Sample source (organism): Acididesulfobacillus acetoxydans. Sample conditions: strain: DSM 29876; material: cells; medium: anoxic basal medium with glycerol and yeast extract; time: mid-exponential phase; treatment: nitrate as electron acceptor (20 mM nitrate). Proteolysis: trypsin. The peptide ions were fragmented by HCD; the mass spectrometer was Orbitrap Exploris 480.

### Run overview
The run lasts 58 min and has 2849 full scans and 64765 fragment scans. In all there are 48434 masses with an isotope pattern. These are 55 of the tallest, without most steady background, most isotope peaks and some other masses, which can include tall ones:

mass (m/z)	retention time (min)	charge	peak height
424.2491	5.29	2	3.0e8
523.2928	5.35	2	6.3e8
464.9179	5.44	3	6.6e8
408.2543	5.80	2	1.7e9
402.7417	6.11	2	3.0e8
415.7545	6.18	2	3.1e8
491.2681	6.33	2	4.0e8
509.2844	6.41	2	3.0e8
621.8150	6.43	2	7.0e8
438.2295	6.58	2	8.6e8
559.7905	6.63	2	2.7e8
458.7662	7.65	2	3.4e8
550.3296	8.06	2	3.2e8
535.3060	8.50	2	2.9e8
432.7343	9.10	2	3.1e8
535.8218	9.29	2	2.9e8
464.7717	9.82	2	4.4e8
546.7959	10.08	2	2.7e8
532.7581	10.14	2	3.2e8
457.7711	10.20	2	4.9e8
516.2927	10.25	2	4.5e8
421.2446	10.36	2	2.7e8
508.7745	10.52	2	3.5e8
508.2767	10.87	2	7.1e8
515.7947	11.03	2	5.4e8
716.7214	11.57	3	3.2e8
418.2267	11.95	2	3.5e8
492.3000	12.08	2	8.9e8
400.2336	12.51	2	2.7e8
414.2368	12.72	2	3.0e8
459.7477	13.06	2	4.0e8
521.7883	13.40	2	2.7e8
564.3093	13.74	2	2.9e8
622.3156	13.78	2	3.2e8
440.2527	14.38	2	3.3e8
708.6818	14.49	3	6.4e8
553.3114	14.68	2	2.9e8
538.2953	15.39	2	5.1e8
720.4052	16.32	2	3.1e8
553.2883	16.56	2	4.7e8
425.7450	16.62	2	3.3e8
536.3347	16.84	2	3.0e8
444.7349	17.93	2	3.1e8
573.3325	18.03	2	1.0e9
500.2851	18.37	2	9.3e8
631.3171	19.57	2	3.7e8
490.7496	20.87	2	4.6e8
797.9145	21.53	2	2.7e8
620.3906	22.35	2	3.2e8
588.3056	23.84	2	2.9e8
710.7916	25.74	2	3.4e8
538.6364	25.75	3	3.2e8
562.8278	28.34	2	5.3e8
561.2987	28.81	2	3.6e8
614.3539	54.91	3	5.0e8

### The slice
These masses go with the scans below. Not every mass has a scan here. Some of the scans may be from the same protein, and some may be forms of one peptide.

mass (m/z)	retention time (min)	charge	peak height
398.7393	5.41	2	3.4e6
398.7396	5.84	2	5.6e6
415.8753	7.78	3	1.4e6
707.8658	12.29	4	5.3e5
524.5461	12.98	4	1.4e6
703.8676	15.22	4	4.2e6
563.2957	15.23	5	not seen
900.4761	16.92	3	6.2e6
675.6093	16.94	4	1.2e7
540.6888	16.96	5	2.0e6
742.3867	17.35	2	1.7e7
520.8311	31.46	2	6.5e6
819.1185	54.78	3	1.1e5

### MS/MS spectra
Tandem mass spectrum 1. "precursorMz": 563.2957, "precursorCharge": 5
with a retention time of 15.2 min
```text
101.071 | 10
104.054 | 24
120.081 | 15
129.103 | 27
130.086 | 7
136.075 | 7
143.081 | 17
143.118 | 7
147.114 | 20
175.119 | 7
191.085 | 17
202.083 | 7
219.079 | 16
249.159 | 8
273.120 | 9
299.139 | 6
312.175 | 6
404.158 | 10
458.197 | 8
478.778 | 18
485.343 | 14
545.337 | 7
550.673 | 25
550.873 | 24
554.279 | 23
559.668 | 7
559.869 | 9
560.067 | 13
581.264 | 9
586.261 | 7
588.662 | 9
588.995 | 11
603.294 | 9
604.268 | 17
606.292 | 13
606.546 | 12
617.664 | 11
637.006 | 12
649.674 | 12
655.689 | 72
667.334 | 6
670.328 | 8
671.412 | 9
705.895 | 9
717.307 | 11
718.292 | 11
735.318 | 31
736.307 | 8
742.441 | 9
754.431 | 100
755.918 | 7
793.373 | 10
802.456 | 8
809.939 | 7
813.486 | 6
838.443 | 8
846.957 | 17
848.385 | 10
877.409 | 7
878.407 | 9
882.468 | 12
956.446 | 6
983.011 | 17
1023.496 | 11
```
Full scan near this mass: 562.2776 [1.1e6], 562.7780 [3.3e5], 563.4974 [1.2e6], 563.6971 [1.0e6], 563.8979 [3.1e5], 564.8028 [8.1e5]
Best hit: SMITGNMIGGSAGQPPKKDEAAGEPLKK [99%]
Peak annotations: Q immonium = 101.07, M immonium = 104.05, y1-18 = 129.10, y1-17 = 130.09, int(AA) = 143.08, y1 = 147.11, a2 = 191.09, int(GGS) = 202.08, b2 = 219.08, int(TGN) = 273.12, int(TGNM) = 404.16, y4 = 485.34, b6-18 = 586.26, y17(3+) = 588.66, y17(3+) M+1 = 589.00, b6 = 604.27, y18(3+) = 617.66, y20(3+) = 655.69, b20(3+) = 667.33, y6 = 671.41, y13(2+) = 705.90, b7-18 = 717.31, b7-17 = 718.29, b7 = 735.32, y7 = 742.44, y14(2+) = 754.43, y15-17(2+) = 809.94, y8 = 813.49, y16-17(2+) = 838.44, y16(2+) = 846.96, b8 = 848.39, y20(2+) = 983.01

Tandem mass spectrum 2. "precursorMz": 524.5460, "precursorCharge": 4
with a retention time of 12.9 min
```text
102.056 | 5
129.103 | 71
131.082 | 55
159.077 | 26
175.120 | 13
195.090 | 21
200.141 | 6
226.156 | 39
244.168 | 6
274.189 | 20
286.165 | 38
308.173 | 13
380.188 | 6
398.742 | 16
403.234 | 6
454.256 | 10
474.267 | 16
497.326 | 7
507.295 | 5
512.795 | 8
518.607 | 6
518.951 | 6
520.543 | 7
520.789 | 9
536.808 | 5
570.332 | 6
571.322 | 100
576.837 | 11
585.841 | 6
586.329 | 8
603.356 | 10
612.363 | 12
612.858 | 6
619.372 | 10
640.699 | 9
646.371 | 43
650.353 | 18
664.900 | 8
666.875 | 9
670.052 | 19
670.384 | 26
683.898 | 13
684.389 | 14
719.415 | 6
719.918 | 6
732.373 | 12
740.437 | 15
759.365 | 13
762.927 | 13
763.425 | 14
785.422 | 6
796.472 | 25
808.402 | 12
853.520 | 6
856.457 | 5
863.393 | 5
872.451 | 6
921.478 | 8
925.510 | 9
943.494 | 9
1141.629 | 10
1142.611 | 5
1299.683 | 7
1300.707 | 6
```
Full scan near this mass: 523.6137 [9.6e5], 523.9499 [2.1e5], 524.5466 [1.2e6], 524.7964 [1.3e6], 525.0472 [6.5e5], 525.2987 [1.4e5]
Best hit: SAEVRESIAKVEPKPAEVR [99%]
Peak annotations: E immonium = 102.06, a2 = 131.08, b2 = 159.08, y1 = 175.12, int(AK) = 200.14, int(PK) = 226.16, y2 = 274.19, y5(2+) = 286.17, b7(2+) = 380.19, y7(2+) = 398.74, y3 = 403.23, y8-18(2+) = 454.26, y4 = 474.27, y9(2+) = 512.80, y15(3+) = 570.33, y5 = 571.32, y10(2+) = 576.84, y16(3+) = 603.36, y11(2+) = 612.36, y17(3+) = 646.37, b12(2+) = 650.35, y18(3+) = 670.05, y18(3+) M+1 = 670.38, b7 = 759.37, b14(2+) = 762.93, b14(2+) M+1 = 763.43, y7 = 796.47, b8 = 872.45, y8 = 925.51, b9 = 943.49, b12 = 1299.68

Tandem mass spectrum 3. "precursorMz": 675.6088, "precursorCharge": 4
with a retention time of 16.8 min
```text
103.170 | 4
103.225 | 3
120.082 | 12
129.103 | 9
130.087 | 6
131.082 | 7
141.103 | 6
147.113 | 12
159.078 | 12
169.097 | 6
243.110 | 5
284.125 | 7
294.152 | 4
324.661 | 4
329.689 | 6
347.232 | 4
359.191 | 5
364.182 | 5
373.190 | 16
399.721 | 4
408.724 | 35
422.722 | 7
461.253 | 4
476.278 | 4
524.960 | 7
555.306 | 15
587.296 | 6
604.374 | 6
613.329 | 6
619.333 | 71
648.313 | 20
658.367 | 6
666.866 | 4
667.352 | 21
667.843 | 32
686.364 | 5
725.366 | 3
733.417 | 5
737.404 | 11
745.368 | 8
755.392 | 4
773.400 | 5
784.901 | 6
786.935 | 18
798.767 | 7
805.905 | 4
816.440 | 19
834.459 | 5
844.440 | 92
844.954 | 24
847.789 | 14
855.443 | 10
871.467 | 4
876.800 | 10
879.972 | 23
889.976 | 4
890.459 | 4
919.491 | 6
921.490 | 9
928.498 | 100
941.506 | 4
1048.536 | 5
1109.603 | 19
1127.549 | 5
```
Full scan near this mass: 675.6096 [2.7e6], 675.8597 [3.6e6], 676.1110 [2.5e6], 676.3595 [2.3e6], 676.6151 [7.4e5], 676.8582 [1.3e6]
Best hit: ASFGREPVPADVGREPLSTEKETVK [99%]
Peak annotations: F immonium = 120.08, y1-18 = 129.10, y1-17 = 130.09, a2 = 131.08, int(PA-28) = 141.10, y1 = 147.11, b2 = 159.08, int(PA) = 169.10, int(PAD) = 284.13, b6(2+) = 324.66, y3 = 347.23, b7-18(2+) = 364.18, b7(2+) = 373.19, y7-18(2+) = 408.72, b8(2+) = 422.72, y8(2+) = 461.25, y4 = 476.28, y14(3+) = 524.96, y5 = 604.37, y17(3+) = 619.33, b6 = 648.31, y6 = 733.42, y13(2+) = 737.40, b7 = 745.37, b15(2+) = 784.90, y14(2+) = 786.94, y22(3+) = 798.77, y7-18 = 816.44, y7 = 834.46, b8 = 844.44, y23(3+) = 847.79, y16-17(2+) = 871.47, y24(3+) = 876.80, y16(2+) = 879.97, b17(2+) = 889.98, y17-18(2+) = 919.49, y8 = 921.49, y17(2+) = 928.50, b9 = 941.51, b20(2+) = 1048.54, b11 = 1127.55

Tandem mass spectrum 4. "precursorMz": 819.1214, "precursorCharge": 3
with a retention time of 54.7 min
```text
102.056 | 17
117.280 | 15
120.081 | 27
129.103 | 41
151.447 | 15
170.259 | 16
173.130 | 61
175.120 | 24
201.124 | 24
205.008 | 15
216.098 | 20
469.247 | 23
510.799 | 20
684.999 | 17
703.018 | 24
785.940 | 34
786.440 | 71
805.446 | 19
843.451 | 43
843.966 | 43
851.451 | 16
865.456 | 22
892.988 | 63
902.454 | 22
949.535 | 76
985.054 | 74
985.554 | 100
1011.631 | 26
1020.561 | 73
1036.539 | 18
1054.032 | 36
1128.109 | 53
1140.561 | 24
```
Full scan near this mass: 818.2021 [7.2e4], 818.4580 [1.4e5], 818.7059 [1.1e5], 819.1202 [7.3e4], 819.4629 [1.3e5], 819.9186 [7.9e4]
Best hit: SLSQAALVDGLIQLVEQRFPDR [90%]
Peak annotations: E immonium = 102.06, F immonium = 120.08, a2 = 173.13, y1 = 175.12, b2 = 201.12, int(SQ) = 216.10, b5-18 = 469.25, y13(2+) = 785.94, y14(2+) = 843.45, y15(2+) = 892.99, y16(2+) = 949.54, y17(2+) = 985.05, y17(2+) M+1 = 985.55, y18(2+) = 1020.56, y20(2+) = 1128.11

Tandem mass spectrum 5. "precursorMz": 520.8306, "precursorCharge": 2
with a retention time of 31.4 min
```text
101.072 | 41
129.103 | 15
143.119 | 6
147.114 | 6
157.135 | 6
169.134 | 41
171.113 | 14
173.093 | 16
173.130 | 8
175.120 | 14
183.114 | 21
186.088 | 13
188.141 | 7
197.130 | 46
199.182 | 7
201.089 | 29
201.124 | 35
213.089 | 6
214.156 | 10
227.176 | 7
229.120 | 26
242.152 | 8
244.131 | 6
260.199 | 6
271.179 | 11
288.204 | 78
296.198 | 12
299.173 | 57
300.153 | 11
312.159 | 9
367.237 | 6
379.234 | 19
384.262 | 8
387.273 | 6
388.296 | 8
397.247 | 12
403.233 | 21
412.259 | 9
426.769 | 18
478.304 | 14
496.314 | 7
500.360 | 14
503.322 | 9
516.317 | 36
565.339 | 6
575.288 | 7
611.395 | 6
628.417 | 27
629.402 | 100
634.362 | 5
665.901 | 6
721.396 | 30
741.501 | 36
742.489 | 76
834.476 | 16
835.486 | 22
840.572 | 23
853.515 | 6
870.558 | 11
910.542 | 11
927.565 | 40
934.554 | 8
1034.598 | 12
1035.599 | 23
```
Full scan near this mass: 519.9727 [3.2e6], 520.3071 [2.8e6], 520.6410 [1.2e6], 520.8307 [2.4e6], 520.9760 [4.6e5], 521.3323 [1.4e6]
Best hit: LGQILLDLR [99%]
Peak annotations: Q immonium = 101.07, a2 = 143.12, b2 = 171.11, y1 = 175.12, int(GQ) = 186.09, int(IL-28) = 199.18, int(QI-28) = 214.16, int(IL) = 227.18, int(QI) = 242.15, a3 = 271.18, y2 = 288.20, b3 = 299.17, a4 = 384.26, y3 = 403.23, b4 = 412.26, y7-18(2+) = 426.77, y4 = 516.32, y5-18 = 611.40, y5 = 629.40, y6 = 742.49, y7-17 = 853.52, y8-17 = 910.54, y8 = 927.57
Apparently also in the isolation window: LDPVVTVISMDKLK (3+, m/z 519.97): y1 = 147.11, b2 = 229.12, y2 = 260.20, y3 = 388.30, y4 = 503.32, y5 = 634.36, y6 = 721.40, y7 = 834.48, y9 = 1034.60

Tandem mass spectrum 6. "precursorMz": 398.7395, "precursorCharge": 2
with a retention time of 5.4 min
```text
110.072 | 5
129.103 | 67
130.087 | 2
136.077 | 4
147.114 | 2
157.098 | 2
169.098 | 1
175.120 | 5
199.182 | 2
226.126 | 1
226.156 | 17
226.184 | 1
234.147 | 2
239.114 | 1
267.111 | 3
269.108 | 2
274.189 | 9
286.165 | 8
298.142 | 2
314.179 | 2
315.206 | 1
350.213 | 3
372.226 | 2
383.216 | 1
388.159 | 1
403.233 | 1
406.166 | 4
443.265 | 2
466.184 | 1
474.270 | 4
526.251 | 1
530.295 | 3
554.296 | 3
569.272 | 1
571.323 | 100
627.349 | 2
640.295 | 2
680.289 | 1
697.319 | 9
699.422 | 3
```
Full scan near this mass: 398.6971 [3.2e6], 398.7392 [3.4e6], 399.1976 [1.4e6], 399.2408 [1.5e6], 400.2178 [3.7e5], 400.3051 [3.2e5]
Against scan 2, the neutral mass is about 1298.69 Da lighter. Shared peaks include that scan's y1, y2, y3, y4, y5 and y5(2+).
Best hit: PKPAEVR [99%]
Peak annotations: int(PA) = 169.10, y1 = 175.12, b2 = 226.16, y2 = 274.19, y5(2+) = 286.17, int(PAE) = 298.14, y6(2+) = 350.21, y3 = 403.23, y4 = 474.27, y5-17 = 554.30, y5 = 571.32, y6 = 699.42

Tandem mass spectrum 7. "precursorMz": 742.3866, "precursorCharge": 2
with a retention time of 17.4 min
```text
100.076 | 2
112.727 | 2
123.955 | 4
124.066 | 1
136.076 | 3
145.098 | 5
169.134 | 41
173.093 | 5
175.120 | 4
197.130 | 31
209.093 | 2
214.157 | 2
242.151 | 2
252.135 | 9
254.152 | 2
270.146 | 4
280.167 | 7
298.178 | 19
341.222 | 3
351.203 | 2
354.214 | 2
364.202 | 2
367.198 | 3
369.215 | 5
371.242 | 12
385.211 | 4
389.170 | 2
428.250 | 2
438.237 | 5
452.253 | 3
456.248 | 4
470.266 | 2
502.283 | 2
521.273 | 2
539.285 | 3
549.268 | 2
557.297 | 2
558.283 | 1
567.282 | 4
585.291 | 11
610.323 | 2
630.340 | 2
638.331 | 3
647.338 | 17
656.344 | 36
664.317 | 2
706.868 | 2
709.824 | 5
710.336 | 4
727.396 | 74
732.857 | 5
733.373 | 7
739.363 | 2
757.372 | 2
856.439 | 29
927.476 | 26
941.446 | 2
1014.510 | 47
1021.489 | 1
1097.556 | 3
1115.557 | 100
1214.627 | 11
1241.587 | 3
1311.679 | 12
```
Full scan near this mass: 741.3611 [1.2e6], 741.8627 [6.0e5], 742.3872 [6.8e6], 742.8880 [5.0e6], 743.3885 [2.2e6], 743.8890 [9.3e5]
Best hit: ATPVTSAEPQMPVR [99%]
Peak annotations: a2 = 145.10, int(PV-28) = 169.13, b2 = 173.09, y1 = 175.12, int(PV) = 197.13, a3 = 242.15, b3-18 = 252.14, b3 = 270.15, int(TPV-18) = 280.17, int(TPV) = 298.18, a4 = 341.22, b4-18 = 351.20, y3-17 = 354.21, b4 = 369.22, y3 = 371.24, int(PVTS) = 385.21, int(TSAE) = 389.17, b5-18 = 452.25, int(PVTSA) = 456.25, b5 = 470.27, y4 = 502.28, b6-18 = 539.29, b6 = 557.30, y10(2+) = 558.28, int(PVTSAE) = 585.29, b7-18 = 610.32, y5 = 630.34, y12-18(2+) = 647.34, y12(2+) = 656.34, y13(2+) = 706.87, y6 = 727.40, b8-18 = 739.36, b8 = 757.37, y7 = 856.44, y8 = 927.48, y9 = 1014.51, y10-18 = 1097.56, y10 = 1115.56, y11 = 1214.63, y12 = 1311.68

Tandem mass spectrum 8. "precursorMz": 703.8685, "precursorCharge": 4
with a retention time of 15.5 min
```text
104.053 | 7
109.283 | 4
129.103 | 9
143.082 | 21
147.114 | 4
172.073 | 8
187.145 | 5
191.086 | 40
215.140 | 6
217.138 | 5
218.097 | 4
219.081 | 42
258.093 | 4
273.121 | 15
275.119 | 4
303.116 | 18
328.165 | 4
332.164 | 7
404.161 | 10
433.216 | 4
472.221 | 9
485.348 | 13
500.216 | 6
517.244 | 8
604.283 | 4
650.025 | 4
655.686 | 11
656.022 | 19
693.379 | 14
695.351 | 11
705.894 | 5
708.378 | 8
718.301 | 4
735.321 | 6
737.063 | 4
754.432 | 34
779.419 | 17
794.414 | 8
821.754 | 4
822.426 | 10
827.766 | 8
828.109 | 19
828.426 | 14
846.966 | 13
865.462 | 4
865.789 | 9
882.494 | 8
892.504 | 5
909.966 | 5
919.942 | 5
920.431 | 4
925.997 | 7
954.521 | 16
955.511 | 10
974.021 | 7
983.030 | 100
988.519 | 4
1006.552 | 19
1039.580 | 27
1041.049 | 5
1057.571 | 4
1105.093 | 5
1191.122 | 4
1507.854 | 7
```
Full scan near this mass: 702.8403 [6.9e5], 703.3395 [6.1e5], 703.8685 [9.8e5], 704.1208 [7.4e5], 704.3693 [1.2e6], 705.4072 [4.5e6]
Same neutral mass as scan 1, at another charge and at about the same time. Recurring here: scan 1's b7, y1, y4, y13(2+), y14(2+), y16(2+), y20(2+) and y20(3+).
Best hit: SMITGNMIGGSAGQPPKKDEAAGEPLKK [99%]
Peak annotations: M immonium = 104.05, y1-18 = 129.10, int(AA) = 143.08, y1 = 147.11, int(IT-28) = 187.15, a2 = 191.09, int(IT) = 215.14, b2 = 219.08, int(TGN) = 273.12, b3 = 332.16, int(TGNM) = 404.16, b4 = 433.22, b5-18 = 472.22, y4 = 485.35, b6 = 604.28, y20(3+) = 655.69, y20(3+) M+1 = 656.02, y21(3+) = 693.38, y13(2+) = 705.89, b7-17 = 718.30, b7 = 735.32, y22(3+) = 737.06, y14(2+) = 754.43, y25(3+) = 827.77, y16(2+) = 846.97, y26(3+) = 865.46, y26(3+) M+1 = 865.79, y17(2+) = 882.49, y18(2+) = 926.00, y19(2+) = 954.52, y20-18(2+) = 974.02, y20(2+) = 983.03, y21(2+) = 1039.58, y10 = 1057.57, y22(2+) = 1105.09, y14 = 1507.85
Apparently also in the isolation window: GNMVNLAGYRGQK (2+, m/z 704.37): b2 = 172.07, b3 = 303.12, y6 = 708.38, y7 = 779.42, y8 = 892.50, b9 = 920.43, y9 = 1006.55

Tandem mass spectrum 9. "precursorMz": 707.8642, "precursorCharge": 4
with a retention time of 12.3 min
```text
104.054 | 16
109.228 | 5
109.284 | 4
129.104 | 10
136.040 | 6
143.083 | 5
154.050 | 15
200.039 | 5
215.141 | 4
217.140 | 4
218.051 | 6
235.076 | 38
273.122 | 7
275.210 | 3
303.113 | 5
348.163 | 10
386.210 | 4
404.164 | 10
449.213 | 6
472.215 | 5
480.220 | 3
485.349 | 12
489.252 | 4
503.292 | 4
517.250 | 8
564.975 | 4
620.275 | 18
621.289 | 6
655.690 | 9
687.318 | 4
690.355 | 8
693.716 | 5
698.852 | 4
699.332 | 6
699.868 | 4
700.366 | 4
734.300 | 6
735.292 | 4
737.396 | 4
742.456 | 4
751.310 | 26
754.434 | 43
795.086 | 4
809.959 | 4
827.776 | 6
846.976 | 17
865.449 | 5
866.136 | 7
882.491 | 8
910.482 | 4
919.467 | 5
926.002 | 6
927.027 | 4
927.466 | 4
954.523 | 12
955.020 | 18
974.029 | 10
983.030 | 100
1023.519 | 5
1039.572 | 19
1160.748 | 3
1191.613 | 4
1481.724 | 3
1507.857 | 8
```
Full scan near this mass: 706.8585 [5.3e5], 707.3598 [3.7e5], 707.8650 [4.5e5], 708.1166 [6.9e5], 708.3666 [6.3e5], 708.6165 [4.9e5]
Compared with scan 8, the neutral mass is about 15.98 Da heavier. The peaks in common include scan 8's y16(2+), y17(2+), y18(2+), y19(2+), y20(2+), y20(3+), y21(2+) and y25(3+). Shifted by that mass: that scan's b6 to 620.28, b7 to 751.31.
Best hit: SM(ox)ITGNMIGGSAGQPPKKDEAAGEPLKK [99%]
Peak annotations: M immonium = 104.05, y1-18 = 129.10, int(AA) = 143.08, int(IT) = 215.14, b2 = 235.08, int(TGN) = 273.12, y2 = 275.21, int(GNM) = 303.11, b3 = 348.16, int(TGNM) = 404.16, b4 = 449.21, y4 = 485.35, y14(3+) = 503.29, b6 = 620.28, y20(3+) = 655.69, b7-64 = 687.32, b7-17 = 734.30, y7 = 742.46, b7 = 751.31, y14(2+) = 754.43, y15-17(2+) = 809.96, y25(3+) = 827.78, y16(2+) = 846.98, y17(2+) = 882.49, y18(2+) = 926.00, y19(2+) = 954.52, y19(2+) M+1 = 955.02, y20-18(2+) = 974.03, y20(2+) = 983.03, y21(2+) = 1039.57, y14 = 1507.86

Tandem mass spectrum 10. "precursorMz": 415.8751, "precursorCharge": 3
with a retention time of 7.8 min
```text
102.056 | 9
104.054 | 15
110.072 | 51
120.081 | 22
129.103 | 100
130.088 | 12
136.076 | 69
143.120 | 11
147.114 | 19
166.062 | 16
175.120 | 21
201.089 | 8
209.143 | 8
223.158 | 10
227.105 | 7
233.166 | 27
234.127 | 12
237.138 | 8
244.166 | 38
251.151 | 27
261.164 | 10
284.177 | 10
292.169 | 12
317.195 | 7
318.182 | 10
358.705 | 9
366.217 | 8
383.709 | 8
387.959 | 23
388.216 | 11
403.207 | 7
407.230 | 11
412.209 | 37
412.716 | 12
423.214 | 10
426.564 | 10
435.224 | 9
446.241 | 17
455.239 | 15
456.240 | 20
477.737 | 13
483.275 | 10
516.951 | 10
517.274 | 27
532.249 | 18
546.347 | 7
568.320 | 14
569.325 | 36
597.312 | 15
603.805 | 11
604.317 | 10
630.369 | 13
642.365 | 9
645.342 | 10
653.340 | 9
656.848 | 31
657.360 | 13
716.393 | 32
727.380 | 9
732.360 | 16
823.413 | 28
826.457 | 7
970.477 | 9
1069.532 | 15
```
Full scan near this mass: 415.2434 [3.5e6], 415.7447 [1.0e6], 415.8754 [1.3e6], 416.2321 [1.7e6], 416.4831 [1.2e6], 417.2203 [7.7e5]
Best hit: YKMPENAQHK [99%]
Peak annotations: E immonium = 102.06, M immonium = 104.05, H immonium = 110.07, y1-18 = 129.10, y1-17 = 130.09, Y immonium = 136.08, y1 = 147.11, y2 = 284.18, b2 = 292.17, y7-18(2+) = 403.21, y7(2+) = 412.21, b3 = 423.21, y8(2+) = 477.74, y4 = 483.28, y5 = 597.31, y7 = 823.41

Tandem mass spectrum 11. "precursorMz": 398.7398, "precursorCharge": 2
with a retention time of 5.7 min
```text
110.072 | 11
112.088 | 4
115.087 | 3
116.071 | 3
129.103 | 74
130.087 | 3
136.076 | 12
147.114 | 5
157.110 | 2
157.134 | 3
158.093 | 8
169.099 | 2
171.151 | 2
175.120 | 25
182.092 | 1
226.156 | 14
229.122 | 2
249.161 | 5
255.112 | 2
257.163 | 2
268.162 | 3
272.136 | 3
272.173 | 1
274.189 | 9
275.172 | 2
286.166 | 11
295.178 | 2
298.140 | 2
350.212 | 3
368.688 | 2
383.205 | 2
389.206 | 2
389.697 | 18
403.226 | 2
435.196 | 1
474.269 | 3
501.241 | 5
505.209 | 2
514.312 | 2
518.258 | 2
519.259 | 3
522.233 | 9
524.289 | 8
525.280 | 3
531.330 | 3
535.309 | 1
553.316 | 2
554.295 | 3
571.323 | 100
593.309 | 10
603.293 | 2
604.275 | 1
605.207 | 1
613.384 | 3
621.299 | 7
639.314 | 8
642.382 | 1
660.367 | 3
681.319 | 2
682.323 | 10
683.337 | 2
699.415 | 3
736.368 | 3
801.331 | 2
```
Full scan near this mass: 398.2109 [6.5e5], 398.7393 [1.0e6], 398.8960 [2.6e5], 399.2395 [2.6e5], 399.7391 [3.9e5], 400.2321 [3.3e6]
The same precursor as scan 6 and at about the same time. The peaks in common include scan 6's b2, y1, y2, y4, y5, y5(2+), y6 and y6(2+).
Best hit: PKPAEVR [99%]
Peak annotations: R-17 immonium = 112.09, y1-18 = 157.11, y1-17 = 158.09, int(PA) = 169.10, y1 = 175.12, b2 = 226.16, y4-17(2+) = 229.12, y2-17 = 257.16, y2 = 274.19, y5(2+) = 286.17, int(PAE) = 298.14, y6(2+) = 350.21, y4 = 474.27, y5-18 = 553.32, y5-17 = 554.30, y5 = 571.32, y6 = 699.42

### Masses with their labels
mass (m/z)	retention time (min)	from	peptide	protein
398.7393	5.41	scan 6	PKPAEVR	Beta-defensin antibiotic antimicrobial defensin beta signal defensin bd-32 defb-32 (A0A8S0W8J0)
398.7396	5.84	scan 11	PKPAEVR	Beta-defensin antibiotic antimicrobial defensin beta signal defensin bd-32 defb-32 (A0A8S0W8J0)
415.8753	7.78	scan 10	YKMPENAQHK	Stage IV sporulation protein A (A0A8S0Y3G1)
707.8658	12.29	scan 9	SM(ox)ITGNMIGGSAGQPPKKDEAAGEPLKK	Beta-defensin antibiotic antimicrobial defensin beta signal defensin bd-32 defb-32 (A0A8S0W8J0)
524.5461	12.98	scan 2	SAEVRESIAKVEPKPAEVR	Beta-defensin antibiotic antimicrobial defensin beta signal defensin bd-32 defb-32 (A0A8S0W8J0)
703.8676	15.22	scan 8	SMITGNMIGGSAGQPPKKDEAAGEPLKK	Beta-defensin antibiotic antimicrobial defensin beta signal defensin bd-32 defb-32 (A0A8S0W8J0)
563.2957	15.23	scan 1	SMITGNMIGGSAGQPPKKDEAAGEPLKK	Beta-defensin antibiotic antimicrobial defensin beta signal defensin bd-32 defb-32 (A0A8S0W8J0)
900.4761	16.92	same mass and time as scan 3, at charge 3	ASFGREPVPADVGREPLSTEKETVK	Beta-defensin antibiotic antimicrobial defensin beta signal defensin bd-32 defb-32 (A0A8S0W8J0)
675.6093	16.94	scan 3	ASFGREPVPADVGREPLSTEKETVK	Beta-defensin antibiotic antimicrobial defensin beta signal defensin bd-32 defb-32 (A0A8S0W8J0)
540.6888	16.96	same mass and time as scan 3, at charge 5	ASFGREPVPADVGREPLSTEKETVK	Beta-defensin antibiotic antimicrobial defensin beta signal defensin bd-32 defb-32 (A0A8S0W8J0)
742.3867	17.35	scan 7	ATPVTSAEPQMPVR	Beta-defensin antibiotic antimicrobial defensin beta signal defensin bd-32 defb-32 (A0A8S0W8J0)
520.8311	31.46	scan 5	LGQILLDLR	Beta-defensin antibiotic antimicrobial defensin beta signal defensin bd-32 defb-32 (A0A8S0W8J0)
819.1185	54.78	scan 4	SLSQAALVDGLIQLVEQRFPDR	Beta-defensin antibiotic antimicrobial defensin beta signal defensin bd-32 defb-32 (A0A8S0W8J0)

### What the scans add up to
- Scans 1, 2, 3, 4, 5, 6, 7, 8, 9 and 11: 7 peptides of Beta-defensin antibiotic antimicrobial defensin beta signal defensin bd-32 defb-32 (DEACI_2519, A0A8S0W8J0). These scans cover residues 47-77, 139-152, 172-199, 306-324 and 500-524 of its 630 residues.